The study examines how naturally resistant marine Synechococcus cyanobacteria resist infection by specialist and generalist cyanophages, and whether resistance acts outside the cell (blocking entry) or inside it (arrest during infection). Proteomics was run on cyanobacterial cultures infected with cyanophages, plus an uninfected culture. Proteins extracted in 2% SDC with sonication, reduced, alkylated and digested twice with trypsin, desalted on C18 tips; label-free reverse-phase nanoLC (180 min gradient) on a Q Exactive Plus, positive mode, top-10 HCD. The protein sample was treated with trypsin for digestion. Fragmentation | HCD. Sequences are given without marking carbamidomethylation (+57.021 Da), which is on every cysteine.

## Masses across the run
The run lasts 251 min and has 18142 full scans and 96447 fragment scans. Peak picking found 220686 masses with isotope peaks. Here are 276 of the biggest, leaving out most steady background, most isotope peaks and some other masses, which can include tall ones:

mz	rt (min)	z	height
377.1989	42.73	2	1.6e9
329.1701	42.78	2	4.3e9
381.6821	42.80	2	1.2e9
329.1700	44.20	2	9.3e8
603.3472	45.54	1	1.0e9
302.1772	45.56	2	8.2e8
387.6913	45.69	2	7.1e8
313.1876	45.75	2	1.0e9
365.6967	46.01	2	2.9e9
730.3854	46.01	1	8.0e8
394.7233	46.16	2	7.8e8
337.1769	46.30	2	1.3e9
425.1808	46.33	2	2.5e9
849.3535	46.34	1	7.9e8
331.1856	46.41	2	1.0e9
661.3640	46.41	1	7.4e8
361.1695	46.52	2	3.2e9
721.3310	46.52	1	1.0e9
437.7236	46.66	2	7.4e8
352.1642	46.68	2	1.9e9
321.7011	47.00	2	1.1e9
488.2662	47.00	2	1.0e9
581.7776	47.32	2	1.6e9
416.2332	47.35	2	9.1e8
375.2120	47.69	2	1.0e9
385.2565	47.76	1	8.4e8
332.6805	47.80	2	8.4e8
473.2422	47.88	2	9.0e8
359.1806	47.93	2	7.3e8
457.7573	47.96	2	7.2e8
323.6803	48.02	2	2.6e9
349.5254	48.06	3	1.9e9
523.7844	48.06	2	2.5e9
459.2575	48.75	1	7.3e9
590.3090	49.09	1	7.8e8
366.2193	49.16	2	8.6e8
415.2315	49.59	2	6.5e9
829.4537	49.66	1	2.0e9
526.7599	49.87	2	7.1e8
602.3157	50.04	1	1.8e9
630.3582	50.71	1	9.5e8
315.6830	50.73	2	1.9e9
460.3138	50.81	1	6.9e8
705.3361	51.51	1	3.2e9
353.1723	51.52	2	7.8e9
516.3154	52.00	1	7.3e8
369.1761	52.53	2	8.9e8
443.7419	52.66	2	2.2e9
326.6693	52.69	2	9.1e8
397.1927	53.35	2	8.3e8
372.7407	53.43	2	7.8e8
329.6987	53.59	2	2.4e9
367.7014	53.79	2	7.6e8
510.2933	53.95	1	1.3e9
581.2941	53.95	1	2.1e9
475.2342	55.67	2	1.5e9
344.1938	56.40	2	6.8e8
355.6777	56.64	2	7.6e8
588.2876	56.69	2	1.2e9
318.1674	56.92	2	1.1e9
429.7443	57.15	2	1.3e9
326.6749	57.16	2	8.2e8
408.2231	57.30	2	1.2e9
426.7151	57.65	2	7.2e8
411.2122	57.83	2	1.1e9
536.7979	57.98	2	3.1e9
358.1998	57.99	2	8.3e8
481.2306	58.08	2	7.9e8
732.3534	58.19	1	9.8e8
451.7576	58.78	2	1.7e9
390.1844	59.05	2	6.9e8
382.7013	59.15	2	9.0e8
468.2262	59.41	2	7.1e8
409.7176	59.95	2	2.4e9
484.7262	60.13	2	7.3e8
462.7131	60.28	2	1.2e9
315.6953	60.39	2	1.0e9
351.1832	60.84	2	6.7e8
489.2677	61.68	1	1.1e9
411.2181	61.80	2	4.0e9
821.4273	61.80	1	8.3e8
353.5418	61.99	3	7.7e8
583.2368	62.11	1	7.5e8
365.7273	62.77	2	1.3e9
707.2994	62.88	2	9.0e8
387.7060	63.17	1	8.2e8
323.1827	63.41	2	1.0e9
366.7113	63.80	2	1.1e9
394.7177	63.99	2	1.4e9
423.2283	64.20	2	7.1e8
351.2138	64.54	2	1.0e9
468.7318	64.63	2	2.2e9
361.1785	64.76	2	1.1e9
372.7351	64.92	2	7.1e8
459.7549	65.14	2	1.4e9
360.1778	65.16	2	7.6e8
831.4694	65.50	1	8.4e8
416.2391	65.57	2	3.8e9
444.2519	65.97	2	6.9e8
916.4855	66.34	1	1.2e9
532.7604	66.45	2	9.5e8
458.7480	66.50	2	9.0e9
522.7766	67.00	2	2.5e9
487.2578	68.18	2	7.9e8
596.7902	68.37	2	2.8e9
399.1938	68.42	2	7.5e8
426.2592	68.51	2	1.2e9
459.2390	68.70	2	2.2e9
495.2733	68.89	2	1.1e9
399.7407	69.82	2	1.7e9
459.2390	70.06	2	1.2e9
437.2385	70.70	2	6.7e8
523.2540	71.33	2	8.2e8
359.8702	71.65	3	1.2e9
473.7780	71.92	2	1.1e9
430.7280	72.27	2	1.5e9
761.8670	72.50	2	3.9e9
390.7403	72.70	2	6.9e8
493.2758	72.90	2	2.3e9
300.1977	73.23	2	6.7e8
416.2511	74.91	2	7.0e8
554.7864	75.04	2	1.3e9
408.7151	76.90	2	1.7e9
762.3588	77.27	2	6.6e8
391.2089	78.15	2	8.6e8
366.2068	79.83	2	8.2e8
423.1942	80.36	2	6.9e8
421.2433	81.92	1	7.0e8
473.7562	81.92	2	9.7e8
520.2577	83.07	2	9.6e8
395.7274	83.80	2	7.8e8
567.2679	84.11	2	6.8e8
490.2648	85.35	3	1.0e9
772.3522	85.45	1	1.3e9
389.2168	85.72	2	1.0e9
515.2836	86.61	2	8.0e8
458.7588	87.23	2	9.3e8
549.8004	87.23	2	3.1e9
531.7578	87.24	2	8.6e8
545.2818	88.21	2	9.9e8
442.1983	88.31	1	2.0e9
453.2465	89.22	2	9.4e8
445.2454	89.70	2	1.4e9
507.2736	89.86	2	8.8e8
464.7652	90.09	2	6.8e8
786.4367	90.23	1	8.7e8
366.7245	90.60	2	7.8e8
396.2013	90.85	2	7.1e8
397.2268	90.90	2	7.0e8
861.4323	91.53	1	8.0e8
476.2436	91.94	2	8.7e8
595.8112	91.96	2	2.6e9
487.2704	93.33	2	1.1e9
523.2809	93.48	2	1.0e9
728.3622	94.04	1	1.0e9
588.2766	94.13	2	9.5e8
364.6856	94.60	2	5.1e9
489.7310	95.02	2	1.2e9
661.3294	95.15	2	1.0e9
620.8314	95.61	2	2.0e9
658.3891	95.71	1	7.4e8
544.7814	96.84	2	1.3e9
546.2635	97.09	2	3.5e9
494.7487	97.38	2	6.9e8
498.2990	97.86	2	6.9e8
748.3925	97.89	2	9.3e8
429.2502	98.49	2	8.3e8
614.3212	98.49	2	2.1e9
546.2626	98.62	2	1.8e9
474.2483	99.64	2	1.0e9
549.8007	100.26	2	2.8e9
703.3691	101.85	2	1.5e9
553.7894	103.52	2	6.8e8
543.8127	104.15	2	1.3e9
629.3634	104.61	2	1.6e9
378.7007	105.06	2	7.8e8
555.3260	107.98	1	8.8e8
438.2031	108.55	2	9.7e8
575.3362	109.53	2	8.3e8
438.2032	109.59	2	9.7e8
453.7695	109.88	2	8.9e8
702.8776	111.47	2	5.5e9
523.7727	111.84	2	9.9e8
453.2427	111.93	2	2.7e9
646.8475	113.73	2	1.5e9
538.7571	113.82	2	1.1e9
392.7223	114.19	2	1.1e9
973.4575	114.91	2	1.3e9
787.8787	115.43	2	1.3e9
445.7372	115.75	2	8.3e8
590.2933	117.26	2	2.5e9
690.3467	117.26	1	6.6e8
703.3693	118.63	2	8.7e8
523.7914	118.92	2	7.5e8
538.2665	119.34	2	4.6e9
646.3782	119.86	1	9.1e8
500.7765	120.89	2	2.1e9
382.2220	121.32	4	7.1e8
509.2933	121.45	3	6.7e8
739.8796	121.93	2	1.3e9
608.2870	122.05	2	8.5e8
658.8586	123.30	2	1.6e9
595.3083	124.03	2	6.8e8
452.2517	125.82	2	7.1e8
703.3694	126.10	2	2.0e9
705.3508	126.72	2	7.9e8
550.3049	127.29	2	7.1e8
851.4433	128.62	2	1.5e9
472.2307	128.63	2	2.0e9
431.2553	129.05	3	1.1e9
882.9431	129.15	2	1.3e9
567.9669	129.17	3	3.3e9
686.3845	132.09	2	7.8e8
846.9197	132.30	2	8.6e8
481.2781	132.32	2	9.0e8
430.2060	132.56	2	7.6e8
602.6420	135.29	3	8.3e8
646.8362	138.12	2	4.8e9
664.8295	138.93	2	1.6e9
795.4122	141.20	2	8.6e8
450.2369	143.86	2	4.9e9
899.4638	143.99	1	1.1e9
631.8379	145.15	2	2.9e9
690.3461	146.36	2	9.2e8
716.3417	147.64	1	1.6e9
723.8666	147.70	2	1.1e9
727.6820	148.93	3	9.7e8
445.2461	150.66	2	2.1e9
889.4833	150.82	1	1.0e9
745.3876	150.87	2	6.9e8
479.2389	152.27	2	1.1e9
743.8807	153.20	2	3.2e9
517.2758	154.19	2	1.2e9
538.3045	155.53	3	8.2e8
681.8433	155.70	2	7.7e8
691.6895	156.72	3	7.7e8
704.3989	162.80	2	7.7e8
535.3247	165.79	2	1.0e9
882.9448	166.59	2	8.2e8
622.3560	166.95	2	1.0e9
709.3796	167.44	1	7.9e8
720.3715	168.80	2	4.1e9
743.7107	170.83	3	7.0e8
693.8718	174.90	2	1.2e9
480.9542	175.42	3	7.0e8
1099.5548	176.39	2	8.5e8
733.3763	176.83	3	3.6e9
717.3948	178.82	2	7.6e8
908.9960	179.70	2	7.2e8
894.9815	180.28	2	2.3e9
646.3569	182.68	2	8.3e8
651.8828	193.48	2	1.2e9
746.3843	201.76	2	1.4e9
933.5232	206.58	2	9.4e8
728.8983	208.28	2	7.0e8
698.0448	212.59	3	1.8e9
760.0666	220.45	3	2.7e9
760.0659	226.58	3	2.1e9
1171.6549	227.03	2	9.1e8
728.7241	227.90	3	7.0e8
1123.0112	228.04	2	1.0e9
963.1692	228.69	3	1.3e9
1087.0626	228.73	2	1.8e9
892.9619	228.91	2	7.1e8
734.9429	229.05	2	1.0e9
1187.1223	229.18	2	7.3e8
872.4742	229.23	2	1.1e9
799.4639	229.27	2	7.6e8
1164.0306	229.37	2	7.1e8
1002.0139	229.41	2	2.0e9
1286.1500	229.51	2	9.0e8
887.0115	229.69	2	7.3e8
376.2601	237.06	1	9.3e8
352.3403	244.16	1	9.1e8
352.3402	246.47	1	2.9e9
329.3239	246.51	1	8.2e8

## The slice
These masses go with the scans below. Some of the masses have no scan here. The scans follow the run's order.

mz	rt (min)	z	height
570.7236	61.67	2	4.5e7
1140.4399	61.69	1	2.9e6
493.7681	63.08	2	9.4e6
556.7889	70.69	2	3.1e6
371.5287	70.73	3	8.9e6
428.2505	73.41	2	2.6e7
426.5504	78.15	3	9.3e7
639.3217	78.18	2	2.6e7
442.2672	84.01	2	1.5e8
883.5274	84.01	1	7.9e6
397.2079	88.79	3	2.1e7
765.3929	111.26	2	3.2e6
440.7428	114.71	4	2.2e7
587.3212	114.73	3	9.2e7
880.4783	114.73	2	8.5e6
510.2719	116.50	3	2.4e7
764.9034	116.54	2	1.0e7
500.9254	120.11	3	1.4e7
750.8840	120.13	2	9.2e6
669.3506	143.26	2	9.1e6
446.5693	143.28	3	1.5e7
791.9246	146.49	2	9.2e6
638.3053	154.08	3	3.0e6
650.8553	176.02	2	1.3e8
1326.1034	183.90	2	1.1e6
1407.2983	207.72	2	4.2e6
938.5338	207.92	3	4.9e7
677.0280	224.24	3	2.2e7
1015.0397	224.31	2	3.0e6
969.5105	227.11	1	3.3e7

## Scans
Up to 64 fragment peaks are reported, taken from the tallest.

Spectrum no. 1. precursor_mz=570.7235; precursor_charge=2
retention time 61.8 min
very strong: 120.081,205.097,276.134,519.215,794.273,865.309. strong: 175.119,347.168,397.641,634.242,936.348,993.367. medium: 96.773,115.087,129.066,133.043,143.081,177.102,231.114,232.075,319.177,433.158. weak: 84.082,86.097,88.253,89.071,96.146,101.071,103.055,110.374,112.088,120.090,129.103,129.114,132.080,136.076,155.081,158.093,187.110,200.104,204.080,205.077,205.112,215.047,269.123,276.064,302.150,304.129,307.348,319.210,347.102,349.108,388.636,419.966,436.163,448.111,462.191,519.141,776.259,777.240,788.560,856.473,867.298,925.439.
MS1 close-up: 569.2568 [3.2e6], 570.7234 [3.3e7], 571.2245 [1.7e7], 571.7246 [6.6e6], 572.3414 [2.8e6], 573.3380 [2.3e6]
Peak identities:
y1+	175.119
y4+	462.191
y5+	519.215
y6+	634.242
y7++	397.641
y8+	865.309
y8++	433.158
y9+	936.348
y10+	993.367
b2+	205.097
b3+	276.134
b4+	347.168
b8+	794.273
y1-NH3+	158.093
y7-NH3+	777.240
y7-H2O++	388.636
b8-H2O+	776.259
a2+	177.102
a4+	319.177
int(GA-CO)	101.071
int(AA-CO)	115.087
int(GA)	129.066
int(AA)	143.081
int(GAA)	200.104
int(AC-CO)	204.080
int(AC)	232.075
int(CD)	276.064
int(ACD)	347.102
int(CDGD)	448.111
imm R-NH3	112.088
imm F	120.081
imm R	129.114
imm C(cam)	133.043
Interpretation: FGAACDGDGDR
Assignment confidence: secure
Lower-ranked matches: none

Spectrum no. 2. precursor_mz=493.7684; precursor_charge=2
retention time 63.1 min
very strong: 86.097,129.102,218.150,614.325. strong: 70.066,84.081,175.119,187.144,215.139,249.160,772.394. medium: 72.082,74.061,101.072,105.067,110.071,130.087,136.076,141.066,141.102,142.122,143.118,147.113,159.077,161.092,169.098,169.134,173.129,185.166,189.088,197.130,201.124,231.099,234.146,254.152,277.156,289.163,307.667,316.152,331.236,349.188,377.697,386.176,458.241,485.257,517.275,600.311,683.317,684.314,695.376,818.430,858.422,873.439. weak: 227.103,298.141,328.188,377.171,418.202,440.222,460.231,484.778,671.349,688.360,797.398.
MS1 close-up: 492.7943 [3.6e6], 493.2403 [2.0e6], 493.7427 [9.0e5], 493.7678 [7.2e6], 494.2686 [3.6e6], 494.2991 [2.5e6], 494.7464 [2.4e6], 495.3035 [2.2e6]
Peak identities:
y1+	175.119
y2+	289.163
y3+	418.202
y4+	517.275
y5+	614.325
y5++	307.667
y7+	772.394
y8+	873.439
b2+	215.139
y6-H2O++	349.188
y7-H2O++	377.697
b2-H2O+	197.130
b3-H2O+	254.152
a2+	187.144
prec-NH3++	485.257
int(TG-H2O)	141.066
int(TG)	159.077
imm P	70.066
imm V	72.082
imm T	74.061
imm L/I	86.097
Interpretation: LTGTPVENR
Assignment confidence: secure
Lower-ranked matches: none

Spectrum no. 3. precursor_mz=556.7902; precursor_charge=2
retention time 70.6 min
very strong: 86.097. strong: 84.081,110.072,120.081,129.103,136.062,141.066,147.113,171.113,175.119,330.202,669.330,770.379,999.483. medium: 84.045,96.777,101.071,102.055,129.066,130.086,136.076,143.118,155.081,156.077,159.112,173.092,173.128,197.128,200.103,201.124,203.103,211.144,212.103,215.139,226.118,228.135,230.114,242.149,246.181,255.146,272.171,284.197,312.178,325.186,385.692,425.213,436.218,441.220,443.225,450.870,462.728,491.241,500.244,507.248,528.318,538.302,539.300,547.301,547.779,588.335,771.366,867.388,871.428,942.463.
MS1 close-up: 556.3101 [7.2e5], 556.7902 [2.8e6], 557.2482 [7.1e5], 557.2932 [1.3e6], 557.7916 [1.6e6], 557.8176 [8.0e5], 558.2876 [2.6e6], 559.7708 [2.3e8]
Peak identities:
y1+	175.119
y2+	312.178
y3+	441.220
y5+	669.330
y6+	770.379
y6++	385.692
y7+	871.428
y7++	436.218
y8+	942.463
y9+	999.483
y9++	500.244
b2+	171.113
b3+	242.149
y8-H2O++	462.728
y9-H2O++	491.241
b4-H2O+	325.186
a2+	143.118
prec-H2O++	547.779
int(GA-CO)	101.071
int(GA)	129.066
int(AT-H2O)	155.081
int(AT)	173.092
int(TL-H2O)	197.128
int(TT)	203.103
int(GAT-H2O)	212.103
int(TL)	215.139
int(GAT)	230.114
imm E-H2O	84.045
imm L/I	86.097
imm E	102.055
imm H	110.072
Interpretation: IGATTLDEHR
Assignment confidence: secure
Lower-ranked matches: none

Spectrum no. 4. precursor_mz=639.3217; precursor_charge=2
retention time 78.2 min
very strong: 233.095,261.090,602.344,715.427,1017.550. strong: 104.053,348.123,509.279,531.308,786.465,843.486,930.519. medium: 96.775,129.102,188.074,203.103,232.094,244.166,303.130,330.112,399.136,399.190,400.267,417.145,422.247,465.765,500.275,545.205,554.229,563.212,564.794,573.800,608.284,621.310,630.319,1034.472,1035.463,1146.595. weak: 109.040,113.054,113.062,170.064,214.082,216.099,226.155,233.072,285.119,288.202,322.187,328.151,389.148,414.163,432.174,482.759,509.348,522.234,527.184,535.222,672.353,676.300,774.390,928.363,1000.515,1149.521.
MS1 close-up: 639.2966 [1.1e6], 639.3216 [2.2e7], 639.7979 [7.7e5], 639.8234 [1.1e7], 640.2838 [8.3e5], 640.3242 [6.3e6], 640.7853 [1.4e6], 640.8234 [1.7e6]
Peak identities:
y2+	244.166
y3+	400.267
y4+	531.308
y5+	602.344
y6+	715.427
y7+	786.465
y8+	843.486
y8++	422.247
y9+	930.519
y9++	465.765
y10+	1017.550
y10++	509.279
y11+	1146.595
y11++	573.800
b2+	261.090
b3+	348.123
b6+	563.212
b7+	676.300
b10+	1034.472
y1-H2O+	129.102
y2-H2O+	226.155
y10-NH3+	1000.515
y10-H2O++	500.275
y11-H2O++	564.794
b3-H2O+	330.112
b4-H2O+	417.145
b6-H2O+	545.205
a2+	233.095
prec-H2O++	630.319
int(SSG-H2O)	214.082
int(SGA)	216.099
int(SSG)	232.094
int(SSGA)	303.130
imm M	104.053
Interpretation: MESSGAIAMRPK
Assignment confidence: secure
Lower-ranked matches: none

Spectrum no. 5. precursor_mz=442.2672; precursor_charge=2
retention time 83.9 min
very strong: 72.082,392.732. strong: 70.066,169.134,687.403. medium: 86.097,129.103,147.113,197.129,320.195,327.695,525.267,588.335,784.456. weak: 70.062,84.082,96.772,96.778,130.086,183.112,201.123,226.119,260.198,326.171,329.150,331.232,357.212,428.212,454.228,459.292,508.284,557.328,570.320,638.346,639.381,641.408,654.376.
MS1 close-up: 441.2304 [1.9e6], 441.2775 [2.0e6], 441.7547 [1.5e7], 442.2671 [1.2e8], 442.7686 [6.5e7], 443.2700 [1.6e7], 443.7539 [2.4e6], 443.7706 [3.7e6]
Peak identities:
y1+	147.113
y2+	260.198
y3+	331.232
y4+	459.292
y5+	588.335
y6+	687.403
y7+	784.456
y7++	392.732
b2+	197.129
y1-H2O+	129.103
y1-NH3+	130.086
y5-H2O+	570.320
a2+	169.134
int(PVE)	326.171
int(VEQA)	428.212
int(PVEQ)	454.228
int(PVEQA)	525.267
int(PVEQAL)	638.346
imm P	70.066
imm V	72.082
imm K-NH3	84.082
imm L/I	86.097
Interpretation: VPVEQALK
Assignment confidence: secure
Lower-ranked matches: none

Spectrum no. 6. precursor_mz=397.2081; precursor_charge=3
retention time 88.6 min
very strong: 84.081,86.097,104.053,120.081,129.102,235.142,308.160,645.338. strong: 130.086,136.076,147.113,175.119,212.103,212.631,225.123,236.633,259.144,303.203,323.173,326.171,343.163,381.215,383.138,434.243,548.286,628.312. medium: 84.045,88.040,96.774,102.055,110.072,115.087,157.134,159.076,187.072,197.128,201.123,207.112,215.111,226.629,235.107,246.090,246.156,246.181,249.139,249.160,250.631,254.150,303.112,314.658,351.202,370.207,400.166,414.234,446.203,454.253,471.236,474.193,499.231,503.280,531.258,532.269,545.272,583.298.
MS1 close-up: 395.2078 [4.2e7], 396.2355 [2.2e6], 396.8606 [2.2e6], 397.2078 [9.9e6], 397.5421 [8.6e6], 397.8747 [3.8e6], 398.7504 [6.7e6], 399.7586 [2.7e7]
Peak identities:
y1+	147.113
y2+	246.181
y3+	303.203
y4+	434.243
y5+	548.286
y6+	645.338
y6++	323.173
b4+	414.234
b5+	545.272
y1-H2O+	129.102
y1-NH3+	130.086
y5-NH3+	531.258
y6-NH3+	628.312
y6-NH3++	314.658
b3-NH3+	326.171
int(NMG)	303.112
int(PNMG)	400.166
int(KDAM)	446.203
int(PNMGV)	499.231
imm K-NH3	84.081
imm D	88.040
imm M	104.053
Interpretation: VKDAMPNMGVK
Assignment confidence: secure
Lower-ranked matches: none

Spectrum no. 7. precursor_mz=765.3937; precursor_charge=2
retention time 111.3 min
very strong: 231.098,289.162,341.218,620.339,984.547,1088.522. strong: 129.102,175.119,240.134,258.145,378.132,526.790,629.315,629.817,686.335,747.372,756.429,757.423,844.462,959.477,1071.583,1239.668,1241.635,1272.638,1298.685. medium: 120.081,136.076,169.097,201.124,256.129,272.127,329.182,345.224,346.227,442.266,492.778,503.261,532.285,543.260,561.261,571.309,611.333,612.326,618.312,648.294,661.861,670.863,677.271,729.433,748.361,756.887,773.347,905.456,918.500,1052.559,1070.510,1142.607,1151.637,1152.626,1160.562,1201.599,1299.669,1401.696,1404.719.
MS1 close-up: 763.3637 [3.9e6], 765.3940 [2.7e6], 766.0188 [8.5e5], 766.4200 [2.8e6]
Peak identities:
y1+	175.119
y2+	289.162
y4+	503.261
y6+	729.433
y7+	844.462
y8+	959.477
y9+	1088.522
y10+	1201.599
y11+	1272.638
y12+	1401.696
b2+	258.145
b3+	329.182
b4+	442.266
b5+	571.309
b6+	686.335
b11+	1241.635
y9-H2O+	1070.510
b2-H2O+	240.134
prec-NH3++	756.887
Interpretation: KEAIEN[Deamidated]DLIVDNR
Assignment confidence: favoured
Lower-ranked matches: KEALEN[Deamidated]DLIVDNR [outside chance]

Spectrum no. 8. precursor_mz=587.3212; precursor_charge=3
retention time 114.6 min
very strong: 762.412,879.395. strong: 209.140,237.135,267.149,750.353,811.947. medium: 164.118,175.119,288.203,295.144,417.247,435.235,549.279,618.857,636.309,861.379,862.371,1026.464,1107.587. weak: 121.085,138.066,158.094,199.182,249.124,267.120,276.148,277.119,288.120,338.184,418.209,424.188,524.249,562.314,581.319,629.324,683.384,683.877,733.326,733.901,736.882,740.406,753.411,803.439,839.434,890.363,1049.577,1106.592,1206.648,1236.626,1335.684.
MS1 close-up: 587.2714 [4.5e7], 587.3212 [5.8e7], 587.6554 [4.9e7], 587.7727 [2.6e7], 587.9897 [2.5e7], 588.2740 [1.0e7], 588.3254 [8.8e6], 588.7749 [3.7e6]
Peak identities:
y1+	175.119
y2+	288.203
y3+	417.247
y5+	629.324
y10++	562.314
y11++	618.857
y12++	683.384
y13++	733.901
y14++	762.412
y15++	811.947
b2+	237.135
b5+	524.249
b14++	736.882
y1-NH3+	158.094
y7-NH3+	839.434
y9-NH3+	1049.577
y10-NH3+	1106.592
y14-H2O++	753.411
y15-NH3++	803.439
b3-H2O+	276.148
a2+	209.140
prec-H2O+++	581.319
int(GTE)	288.120
Interpretation: HVGTEIGPIARPDEIR
Assignment confidence: secure
Lower-ranked matches: none

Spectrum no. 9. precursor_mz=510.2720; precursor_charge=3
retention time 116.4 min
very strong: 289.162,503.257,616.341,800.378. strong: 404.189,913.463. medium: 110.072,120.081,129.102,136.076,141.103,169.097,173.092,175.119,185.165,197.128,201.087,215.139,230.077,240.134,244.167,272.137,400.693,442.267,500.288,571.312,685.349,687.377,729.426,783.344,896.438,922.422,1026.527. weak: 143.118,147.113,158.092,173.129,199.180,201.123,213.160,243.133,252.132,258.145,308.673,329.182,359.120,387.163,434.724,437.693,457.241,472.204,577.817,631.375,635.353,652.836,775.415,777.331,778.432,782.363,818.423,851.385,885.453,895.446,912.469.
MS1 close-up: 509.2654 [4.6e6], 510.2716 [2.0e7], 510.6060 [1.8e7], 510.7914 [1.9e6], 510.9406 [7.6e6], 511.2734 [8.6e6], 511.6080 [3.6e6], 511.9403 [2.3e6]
Peak identities:
y1+	175.119
y2+	289.162
y3+	404.189
y4+	503.257
y4++	252.132
y5+	616.341
y5++	308.673
y6+	729.426
b2+	258.145
b3+	329.182
b4+	442.267
b5+	571.312
b6+	685.349
b7+	800.378
b7++	400.693
b8+	913.463
y1-NH3+	158.092
y2-NH3+	272.137
y3-NH3+	387.163
b2-H2O+	240.134
b7-H2O+	782.363
b7-NH3+	783.344
b8-H2O+	895.446
b8-NH3+	896.438
int(EA-CO)	173.092
int(IV-CO)	185.165
int(EA)	201.087
int(IV)	213.160
int(IE-CO)	215.139
int(ND)	230.077
int(IE)	243.133
int(END)	359.120
int(IEND)	472.204
Interpretation: KEAIENDLIVDNR
Assignment confidence: favoured
Lower-ranked matches: KEALENDLIVDNR [outside chance]

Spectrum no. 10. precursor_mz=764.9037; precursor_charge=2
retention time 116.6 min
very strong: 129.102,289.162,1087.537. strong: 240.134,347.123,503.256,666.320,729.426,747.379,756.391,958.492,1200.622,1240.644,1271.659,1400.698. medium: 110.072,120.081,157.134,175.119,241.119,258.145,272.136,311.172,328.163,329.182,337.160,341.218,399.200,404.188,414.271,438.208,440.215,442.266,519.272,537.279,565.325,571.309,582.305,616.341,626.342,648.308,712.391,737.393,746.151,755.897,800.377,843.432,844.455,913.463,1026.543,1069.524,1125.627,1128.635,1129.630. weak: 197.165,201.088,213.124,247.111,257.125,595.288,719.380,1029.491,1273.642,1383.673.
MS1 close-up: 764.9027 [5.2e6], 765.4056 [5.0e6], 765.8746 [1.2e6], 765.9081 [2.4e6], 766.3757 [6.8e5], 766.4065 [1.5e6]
Peak identities:
y1+	175.119
y2+	289.162
y3+	404.188
y4+	503.256
y5+	616.341
y6+	729.426
y7+	844.455
y8+	958.492
y9+	1087.537
y10+	1200.622
y11+	1271.659
y12+	1400.698
b2+	258.145
b3+	329.182
b4+	442.266
b5+	571.309
b7+	800.377
b8+	913.463
b9+	1026.543
b11+	1240.644
y2-NH3+	272.136
y9-H2O+	1069.524
y12-NH3+	1383.673
b2-H2O+	240.134
b2-NH3+	241.119
b3-H2O+	311.172
a4+	414.271
prec-H2O++	755.897
prec-NH3++	756.391
int(EA)	201.088
Interpretation: KEAIENDLIVDNR
Assignment confidence: favoured
Lower-ranked matches: KEALENDLIVDNR [outside chance]

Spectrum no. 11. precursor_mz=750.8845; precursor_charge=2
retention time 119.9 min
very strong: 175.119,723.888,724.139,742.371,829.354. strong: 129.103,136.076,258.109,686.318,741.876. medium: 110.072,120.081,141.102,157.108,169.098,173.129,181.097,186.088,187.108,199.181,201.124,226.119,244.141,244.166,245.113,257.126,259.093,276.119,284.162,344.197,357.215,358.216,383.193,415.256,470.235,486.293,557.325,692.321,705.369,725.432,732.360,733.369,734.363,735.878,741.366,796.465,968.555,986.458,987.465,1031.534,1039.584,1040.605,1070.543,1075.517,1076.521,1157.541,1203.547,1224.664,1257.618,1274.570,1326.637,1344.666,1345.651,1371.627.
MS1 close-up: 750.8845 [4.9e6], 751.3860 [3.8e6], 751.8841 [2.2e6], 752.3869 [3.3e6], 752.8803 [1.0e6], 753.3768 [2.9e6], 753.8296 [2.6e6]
Peak identities:
y1+	175.119
y9+	1031.534
y11+	1257.618
y12+	1344.666
b2+	244.141
b4+	470.235
b12+	1326.637
y1-H2O+	157.108
prec-H2O++	741.876
prec-NH3++	742.371
Interpretation: RSPEGGVQCILER
Assignment confidence: probable
Lower-ranked matches: none

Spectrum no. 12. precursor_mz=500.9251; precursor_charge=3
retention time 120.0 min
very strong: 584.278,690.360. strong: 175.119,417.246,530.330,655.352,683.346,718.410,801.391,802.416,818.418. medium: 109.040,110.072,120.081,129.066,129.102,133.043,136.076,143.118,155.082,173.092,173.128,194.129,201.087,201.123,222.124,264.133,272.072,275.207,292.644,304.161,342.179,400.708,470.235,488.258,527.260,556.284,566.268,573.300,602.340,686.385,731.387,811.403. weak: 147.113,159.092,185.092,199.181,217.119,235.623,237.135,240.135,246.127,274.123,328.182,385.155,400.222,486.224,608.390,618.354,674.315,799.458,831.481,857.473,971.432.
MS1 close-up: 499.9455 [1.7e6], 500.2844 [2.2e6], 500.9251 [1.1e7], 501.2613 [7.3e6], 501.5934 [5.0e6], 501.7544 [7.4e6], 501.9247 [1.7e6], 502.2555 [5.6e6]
Peak identities:
y1+	175.119
y2+	304.161
y3+	417.246
y4+	530.330
y5+	690.360
y6+	818.418
b4+	470.235
b4++	235.623
b5+	527.260
b5++	264.133
b6+	584.278
b6++	292.644
b7+	683.346
b7++	342.179
b8+	811.403
b9+	971.432
b9++	486.224
y3-NH3+	400.222
y6-NH3+	801.391
y6-H2O++	400.708
b6-H2O+	566.268
a6+	556.284
a7+	655.352
int(SP)	185.092
int(CI-CO)	246.127
int(CI)	274.123
imm C(cam)	133.043
Interpretation: RSPEGGVQCILER
Assignment confidence: secure
Lower-ranked matches: none

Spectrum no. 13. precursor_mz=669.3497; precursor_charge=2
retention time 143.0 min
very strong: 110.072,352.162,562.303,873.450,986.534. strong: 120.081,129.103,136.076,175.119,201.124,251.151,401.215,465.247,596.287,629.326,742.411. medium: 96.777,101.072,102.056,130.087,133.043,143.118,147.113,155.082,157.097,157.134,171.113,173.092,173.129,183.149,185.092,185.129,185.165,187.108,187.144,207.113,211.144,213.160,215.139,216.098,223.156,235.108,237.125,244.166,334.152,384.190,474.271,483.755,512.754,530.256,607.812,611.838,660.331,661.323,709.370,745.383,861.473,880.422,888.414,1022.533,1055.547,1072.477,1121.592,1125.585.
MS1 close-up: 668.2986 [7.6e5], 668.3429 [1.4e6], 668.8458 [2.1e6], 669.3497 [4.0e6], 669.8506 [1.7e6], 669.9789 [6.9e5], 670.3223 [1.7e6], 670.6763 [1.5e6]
Peak identities:
y1+	175.119
y3+	401.215
y4+	530.256
y5+	629.326
y6+	742.411
y7+	873.450
y8+	986.534
y9++	562.303
y10++	611.838
b3+	352.162
b4+	465.247
b5+	596.287
b6+	709.370
y3-NH3+	384.190
b3-H2O+	334.152
a2+	187.108
int(IV-CO)	185.165
int(IV)	213.160
int(HL-CO)	223.156
int(HL)	251.151
imm E	102.056
imm H	110.072
Interpretation: DVHLMIVEPER
Assignment confidence: secure
Lower-ranked matches: none

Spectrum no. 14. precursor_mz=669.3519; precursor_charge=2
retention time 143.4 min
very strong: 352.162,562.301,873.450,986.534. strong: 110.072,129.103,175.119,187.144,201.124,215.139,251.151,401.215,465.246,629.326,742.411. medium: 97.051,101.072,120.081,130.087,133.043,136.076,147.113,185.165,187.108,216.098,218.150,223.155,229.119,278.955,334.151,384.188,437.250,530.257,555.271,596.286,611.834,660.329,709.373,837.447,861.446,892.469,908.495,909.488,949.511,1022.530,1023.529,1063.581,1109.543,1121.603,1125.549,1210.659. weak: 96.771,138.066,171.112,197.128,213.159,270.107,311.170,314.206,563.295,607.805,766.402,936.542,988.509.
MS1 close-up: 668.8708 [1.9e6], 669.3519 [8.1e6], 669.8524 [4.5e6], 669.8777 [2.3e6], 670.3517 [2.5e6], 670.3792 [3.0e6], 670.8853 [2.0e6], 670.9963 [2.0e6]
Same precursor as scan 13 and at about the same time. The peaks in common include that scan's y3+, y4+, y5+, y6+, y7+, y8+, y9++ and y10++.
Peak identities:
y1+	175.119
y3+	401.215
y4+	530.257
y5+	629.326
y6+	742.411
y7+	873.450
y8+	986.534
y9++	562.301
y10++	611.834
b3+	352.162
b4+	465.246
b5+	596.286
b6+	709.373
y3-NH3+	384.188
b3-H2O+	334.151
a2+	187.108
a4+	437.250
int(IV-CO)	185.165
int(VE-CO)	201.124
int(IV)	213.159
int(HL-CO)	223.155
int(VE)	229.119
int(HL)	251.151
imm H	110.072
Interpretation: DVHLMIVEPER
Assignment confidence: secure
Lower-ranked matches: none

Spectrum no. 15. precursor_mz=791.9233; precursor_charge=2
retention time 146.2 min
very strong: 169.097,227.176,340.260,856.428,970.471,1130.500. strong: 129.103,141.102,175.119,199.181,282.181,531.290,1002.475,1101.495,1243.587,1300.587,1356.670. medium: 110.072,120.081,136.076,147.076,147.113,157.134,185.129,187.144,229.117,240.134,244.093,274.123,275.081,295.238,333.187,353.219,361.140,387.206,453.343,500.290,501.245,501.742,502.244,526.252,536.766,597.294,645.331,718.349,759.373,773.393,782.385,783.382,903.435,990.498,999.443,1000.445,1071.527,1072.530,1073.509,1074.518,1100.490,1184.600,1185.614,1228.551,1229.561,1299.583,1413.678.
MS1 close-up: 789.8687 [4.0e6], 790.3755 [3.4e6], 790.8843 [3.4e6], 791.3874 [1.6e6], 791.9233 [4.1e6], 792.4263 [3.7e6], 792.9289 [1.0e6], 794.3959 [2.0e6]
Peak identities:
y1+	175.119
y3+	333.187
y5+	531.290
y6+	645.331
y7+	759.373
y8+	856.428
y9+	970.471
y10+	1130.500
y11+	1243.587
y12+	1356.670
b2+	227.176
b3+	340.260
b4+	453.343
a2+	199.181
int(LC)	274.123
int(CN)	275.081
int(LLC)	387.206
int(LLLC)	500.290
Interpretation: LLLLCNPNNPTGTR
Assignment confidence: outside chance
Lower-ranked matches: LLLICNPNNPTGTR [outside chance]; ILLICNPNNPTGTR [outside chance]

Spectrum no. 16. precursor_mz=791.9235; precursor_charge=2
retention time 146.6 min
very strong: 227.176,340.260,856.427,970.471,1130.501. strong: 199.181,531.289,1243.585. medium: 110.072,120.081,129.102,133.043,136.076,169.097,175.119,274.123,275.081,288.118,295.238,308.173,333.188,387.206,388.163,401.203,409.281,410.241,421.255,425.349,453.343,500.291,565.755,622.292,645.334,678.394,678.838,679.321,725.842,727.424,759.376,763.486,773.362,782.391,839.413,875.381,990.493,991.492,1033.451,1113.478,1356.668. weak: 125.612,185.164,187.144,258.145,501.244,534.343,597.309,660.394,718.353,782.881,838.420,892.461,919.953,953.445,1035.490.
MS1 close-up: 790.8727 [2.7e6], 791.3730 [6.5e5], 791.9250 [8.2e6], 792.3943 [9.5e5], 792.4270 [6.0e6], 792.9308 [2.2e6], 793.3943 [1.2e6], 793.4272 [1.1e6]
Peak identities:
y1+	175.119
y3+	333.188
y5+	531.289
y6+	645.334
y7+	759.376
y8+	856.427
y9+	970.471
y10+	1130.501
y10++	565.755
y11+	1243.585
y11++	622.292
y12+	1356.668
y12++	678.838
b2+	227.176
b3+	340.260
b4+	453.343
b6+	727.424
y8-H2O+	838.420
y9-NH3+	953.445
y10-NH3+	1113.478
a2+	199.181
a4+	425.349
int(LC)	274.123
int(CN)	275.081
int(LLC)	387.206
int(LCN)	388.163
int(LLLC)	500.291
imm C(cam)	133.043
Interpretation: LLLLCNPNNPTGTR
Assignment confidence: outside chance
Lower-ranked matches: LLLICNPNNPTGTR [outside chance]; ILLICNPNNPTGTR [outside chance]

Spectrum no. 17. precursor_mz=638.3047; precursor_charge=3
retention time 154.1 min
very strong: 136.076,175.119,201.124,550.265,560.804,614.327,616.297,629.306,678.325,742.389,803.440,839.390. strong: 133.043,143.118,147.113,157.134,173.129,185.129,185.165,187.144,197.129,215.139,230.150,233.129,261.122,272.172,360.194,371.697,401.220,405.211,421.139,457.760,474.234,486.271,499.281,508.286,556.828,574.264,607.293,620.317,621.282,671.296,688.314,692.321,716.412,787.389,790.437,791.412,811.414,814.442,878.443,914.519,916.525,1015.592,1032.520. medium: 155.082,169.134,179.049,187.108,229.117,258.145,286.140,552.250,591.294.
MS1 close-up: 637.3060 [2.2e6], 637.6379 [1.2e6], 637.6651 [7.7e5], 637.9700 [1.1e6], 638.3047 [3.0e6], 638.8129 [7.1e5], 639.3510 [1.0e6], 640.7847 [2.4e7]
Peak identities:
y1+	175.119
y4+	550.265
y5+	678.325
y6+	791.412
y7+	878.443
b5+	688.314
b6+	787.389
y4-CH4SO+	486.271
y5-CH4SO+	614.327
y7-CH4SO+	814.442
b5-NH3+	671.296
imm C(cam)	133.043
Interpretation: QQHFFVSCSLQDM[Oxidation]IR with an M+1 precursor
Assignment confidence: favoured
Lower-ranked matches: QQHFFVSCSLQDM[Oxidation]LR with an M+1 precursor [outside chance]

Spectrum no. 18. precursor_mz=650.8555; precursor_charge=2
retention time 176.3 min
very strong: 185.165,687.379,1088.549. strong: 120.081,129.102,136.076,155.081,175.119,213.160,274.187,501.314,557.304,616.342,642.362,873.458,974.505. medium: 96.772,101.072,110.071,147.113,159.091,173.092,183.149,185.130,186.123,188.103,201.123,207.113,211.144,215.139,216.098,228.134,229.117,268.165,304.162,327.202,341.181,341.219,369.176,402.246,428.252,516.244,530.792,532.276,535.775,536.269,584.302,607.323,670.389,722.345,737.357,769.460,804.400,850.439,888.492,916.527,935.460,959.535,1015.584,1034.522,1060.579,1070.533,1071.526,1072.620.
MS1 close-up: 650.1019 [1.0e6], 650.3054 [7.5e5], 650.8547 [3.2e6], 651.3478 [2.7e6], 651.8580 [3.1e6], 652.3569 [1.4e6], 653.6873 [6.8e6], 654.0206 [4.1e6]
Peak identities:
y1+	175.119
y3+	402.246
y4+	501.314
y5+	616.342
y6+	687.379
y7+	873.458
y8+	974.505
y9+	1088.549
b2+	213.160
b3+	327.202
b4+	428.252
y9-H2O+	1070.533
y9-NH3+	1071.526
y9-H2O++	535.775
y9-NH3++	536.269
a2+	185.165
int(NT-CO)	188.103
int(NT)	216.098
int(IN)	228.134
imm W	159.091
Interpretation: VINTWADVLNR
Assignment confidence: uncertain
Lower-ranked matches: VLNTWADVLNR [uncertain]

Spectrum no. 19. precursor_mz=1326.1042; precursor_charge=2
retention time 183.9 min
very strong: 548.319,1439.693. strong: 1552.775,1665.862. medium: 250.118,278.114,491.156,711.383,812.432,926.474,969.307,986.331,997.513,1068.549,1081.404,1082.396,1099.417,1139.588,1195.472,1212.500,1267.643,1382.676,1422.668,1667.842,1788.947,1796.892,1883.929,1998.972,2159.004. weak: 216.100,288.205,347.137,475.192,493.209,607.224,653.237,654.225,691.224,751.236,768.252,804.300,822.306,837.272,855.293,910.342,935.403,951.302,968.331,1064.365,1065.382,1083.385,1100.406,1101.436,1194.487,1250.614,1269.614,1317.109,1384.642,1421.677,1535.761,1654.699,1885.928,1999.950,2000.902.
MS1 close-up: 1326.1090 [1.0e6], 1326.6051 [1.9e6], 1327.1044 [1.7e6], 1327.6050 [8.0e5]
Peak identities:
y2+	288.205
y4+	548.319
y5+	711.383
y6+	812.432
y7+	926.474
y8+	997.513
y9+	1068.549
y10+	1139.588
y11+	1267.643
y12+	1382.676
y13+	1439.693
y14+	1552.775
y15+	1665.862
y16+	1796.892
y17+	1883.929
y18+	1998.972
y19+	2159.004
b2+	278.114
b4+	493.209
b5+	653.237
b6+	768.252
b7+	855.293
b8+	986.331
b9+	1099.417
b10+	1212.500
b15+	1654.699
y11-NH3+	1250.614
y13-H2O+	1421.677
y13-NH3+	1422.668
y14-NH3+	1535.761
b3-H2O+	347.137
b4-H2O+	475.192
b6-NH3+	751.236
b7-H2O+	837.272
b8-H2O+	968.331
b8-NH3+	969.307
b9-H2O+	1081.404
b9-NH3+	1082.396
b10-H2O+	1194.487
b10-NH3+	1195.472
a2+	250.118
prec-H2O++	1317.109
int(SQ)	216.100
int(SQCD)	491.156
Interpretation: NYSQCDSMLIGDQAAANTYPYIR
Assignment confidence: secure
Lower-ranked matches: none

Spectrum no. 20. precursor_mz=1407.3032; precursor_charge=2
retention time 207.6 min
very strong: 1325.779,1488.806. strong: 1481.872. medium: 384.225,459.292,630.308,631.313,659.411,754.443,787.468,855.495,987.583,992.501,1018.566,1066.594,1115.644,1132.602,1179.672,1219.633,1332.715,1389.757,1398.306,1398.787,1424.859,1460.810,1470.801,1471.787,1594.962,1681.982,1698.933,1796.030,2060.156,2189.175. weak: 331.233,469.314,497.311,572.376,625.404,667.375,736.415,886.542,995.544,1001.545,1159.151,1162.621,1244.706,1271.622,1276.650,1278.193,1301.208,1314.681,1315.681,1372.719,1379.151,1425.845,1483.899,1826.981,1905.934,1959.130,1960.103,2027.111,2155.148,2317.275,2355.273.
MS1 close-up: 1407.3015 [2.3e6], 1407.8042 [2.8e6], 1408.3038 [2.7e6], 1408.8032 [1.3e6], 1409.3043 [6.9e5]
Peak identities: nothing assigned
Interpretation: no peptide assigned

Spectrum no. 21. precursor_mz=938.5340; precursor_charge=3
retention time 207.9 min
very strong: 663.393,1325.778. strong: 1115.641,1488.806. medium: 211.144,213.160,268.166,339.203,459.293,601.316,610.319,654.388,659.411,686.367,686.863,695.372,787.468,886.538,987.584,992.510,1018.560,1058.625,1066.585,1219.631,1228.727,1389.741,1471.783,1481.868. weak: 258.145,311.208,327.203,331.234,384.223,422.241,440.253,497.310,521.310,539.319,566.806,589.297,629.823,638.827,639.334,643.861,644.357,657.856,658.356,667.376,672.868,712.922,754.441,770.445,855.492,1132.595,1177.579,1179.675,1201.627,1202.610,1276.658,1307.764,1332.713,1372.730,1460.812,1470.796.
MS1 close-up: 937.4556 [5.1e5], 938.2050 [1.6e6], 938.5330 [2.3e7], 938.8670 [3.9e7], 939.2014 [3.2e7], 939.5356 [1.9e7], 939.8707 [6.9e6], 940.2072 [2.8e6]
Peak identities: nothing assigned
Interpretation: not identified

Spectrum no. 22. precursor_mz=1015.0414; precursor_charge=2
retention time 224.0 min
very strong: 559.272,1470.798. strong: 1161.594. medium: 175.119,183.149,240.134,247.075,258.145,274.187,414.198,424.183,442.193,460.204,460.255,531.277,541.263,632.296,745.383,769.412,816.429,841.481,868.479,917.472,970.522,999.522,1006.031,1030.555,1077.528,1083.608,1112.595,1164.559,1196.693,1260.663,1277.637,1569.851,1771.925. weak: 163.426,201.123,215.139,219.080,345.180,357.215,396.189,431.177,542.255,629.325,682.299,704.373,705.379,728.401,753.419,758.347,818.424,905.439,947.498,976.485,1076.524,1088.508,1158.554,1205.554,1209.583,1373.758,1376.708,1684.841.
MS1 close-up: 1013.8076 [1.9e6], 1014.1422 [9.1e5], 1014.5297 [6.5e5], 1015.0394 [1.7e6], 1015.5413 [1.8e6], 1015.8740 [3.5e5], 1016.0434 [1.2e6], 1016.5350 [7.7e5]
Peak identities:
y1+	175.119
y4+	460.255
y6+	632.296
y7+	745.383
y8+	816.429
y9+	917.472
y10+	1030.555
y11+	1161.594
y12+	1260.663
y13+	1373.758
y14+	1470.798
y15+	1569.851
y17+	1771.925
b2+	258.145
b3+	345.180
b4+	460.204
b5+	559.272
b7+	769.412
b8+	868.479
b9+	999.522
b10+	1112.595
b2-H2O+	240.134
b4-H2O+	442.193
b5-H2O+	541.263
b5-NH3+	542.255
a5+	531.277
prec-H2O++	1006.031
int(LT)	215.139
int(ESDV)	431.177
Interpretation: KESDVPIVMLTALGDVADR
Assignment confidence: secure
Lower-ranked matches: none

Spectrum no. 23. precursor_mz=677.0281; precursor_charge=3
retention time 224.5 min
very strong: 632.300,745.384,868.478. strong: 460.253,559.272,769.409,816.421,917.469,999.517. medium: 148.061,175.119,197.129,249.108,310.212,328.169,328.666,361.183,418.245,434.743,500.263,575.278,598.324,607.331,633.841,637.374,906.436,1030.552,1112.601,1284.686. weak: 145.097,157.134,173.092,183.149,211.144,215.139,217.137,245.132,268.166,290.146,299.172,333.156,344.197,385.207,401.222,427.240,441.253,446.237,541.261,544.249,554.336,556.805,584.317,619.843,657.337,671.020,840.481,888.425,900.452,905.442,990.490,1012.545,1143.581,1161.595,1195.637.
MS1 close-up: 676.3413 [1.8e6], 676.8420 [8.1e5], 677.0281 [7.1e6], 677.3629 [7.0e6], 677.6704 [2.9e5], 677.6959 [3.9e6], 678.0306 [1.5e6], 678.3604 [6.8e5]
Same neutral mass as scan 22, in a different charge state. Shared peaks include that scan's y1+, y4+, y6+, y7+, y8+, y9+, y10+ and y11+.
Peak identities:
y1+	175.119
y2+	290.146
y3+	361.183
y4+	460.253
y5+	575.278
y6+	632.300
y7+	745.384
y8+	816.421
y9+	917.469
y10+	1030.552
y11+	1161.595
b3++	173.092
b5+	559.272
b6++	328.666
b7+	769.409
b7++	385.207
b8+	868.478
b8++	434.743
b9+	999.517
b9++	500.263
b10+	1112.601
b10++	556.805
b11++	607.331
b12+	1284.686
y10-H2O+	1012.545
y11-H2O+	1143.581
b5-H2O+	541.261
b11-H2O+	1195.637
b11-H2O++	598.324
b12-H2O++	633.841
a8+	840.481
prec-H2O+++	671.020
int(PI-CO)	183.149
int(VP)	197.129
int(PI)	211.144
int(LT)	215.139
int(ML-CO)	217.137
int(ML)	245.132
int(VPI)	310.212
int(PIVM)	441.253
int(PIVML)	554.336
Interpretation: KESDVPIVMLTALGDVADR
Assignment confidence: secure
Lower-ranked matches: none

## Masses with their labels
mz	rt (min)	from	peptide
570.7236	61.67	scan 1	FGAACDGDGDR
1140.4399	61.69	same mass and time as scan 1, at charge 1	FGAACDGDGDR
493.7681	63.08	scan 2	LTGTPVENR
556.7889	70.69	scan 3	IGATTLDEHR
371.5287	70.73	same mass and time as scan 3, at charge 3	IGATTLDEHR
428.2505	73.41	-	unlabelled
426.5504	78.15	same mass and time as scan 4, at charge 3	MESSGAIAMRPK
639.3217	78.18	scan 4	MESSGAIAMRPK
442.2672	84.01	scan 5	VPVEQALK
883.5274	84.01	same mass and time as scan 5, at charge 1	VPVEQALK
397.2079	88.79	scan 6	VKDAMPNMGVK
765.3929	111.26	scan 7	KEAIEN[Deamidated]DLIVDNR (I or L uncertain)
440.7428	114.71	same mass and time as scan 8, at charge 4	HVGTEIGPIARPDEIR
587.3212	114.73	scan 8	HVGTEIGPIARPDEIR
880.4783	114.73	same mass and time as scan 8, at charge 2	HVGTEIGPIARPDEIR
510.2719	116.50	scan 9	KEAIENDLIVDNR (I or L uncertain)
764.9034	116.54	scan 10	KEAIENDLIVDNR (I or L uncertain)
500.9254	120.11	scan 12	RSPEGGVQCILER
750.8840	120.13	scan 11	RSPEGGVQCILER
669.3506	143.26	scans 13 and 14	DVHLMIVEPER
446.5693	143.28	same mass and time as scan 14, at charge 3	DVHLMIVEPER
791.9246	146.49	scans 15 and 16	LLLLCNPNNPTGTR (I or L uncertain)
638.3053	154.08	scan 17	QQHFFVSCSLQDM[Oxidation]IR with an M+1 precursor (I or L uncertain)
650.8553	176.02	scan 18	VINTWADVLNR (I or L uncertain)
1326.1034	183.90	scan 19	NYSQCDSMLIGDQAAANTYPYIR
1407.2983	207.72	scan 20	unlabelled
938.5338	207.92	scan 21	unlabelled
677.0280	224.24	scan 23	KESDVPIVMLTALGDVADR
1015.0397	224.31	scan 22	KESDVPIVMLTALGDVADR
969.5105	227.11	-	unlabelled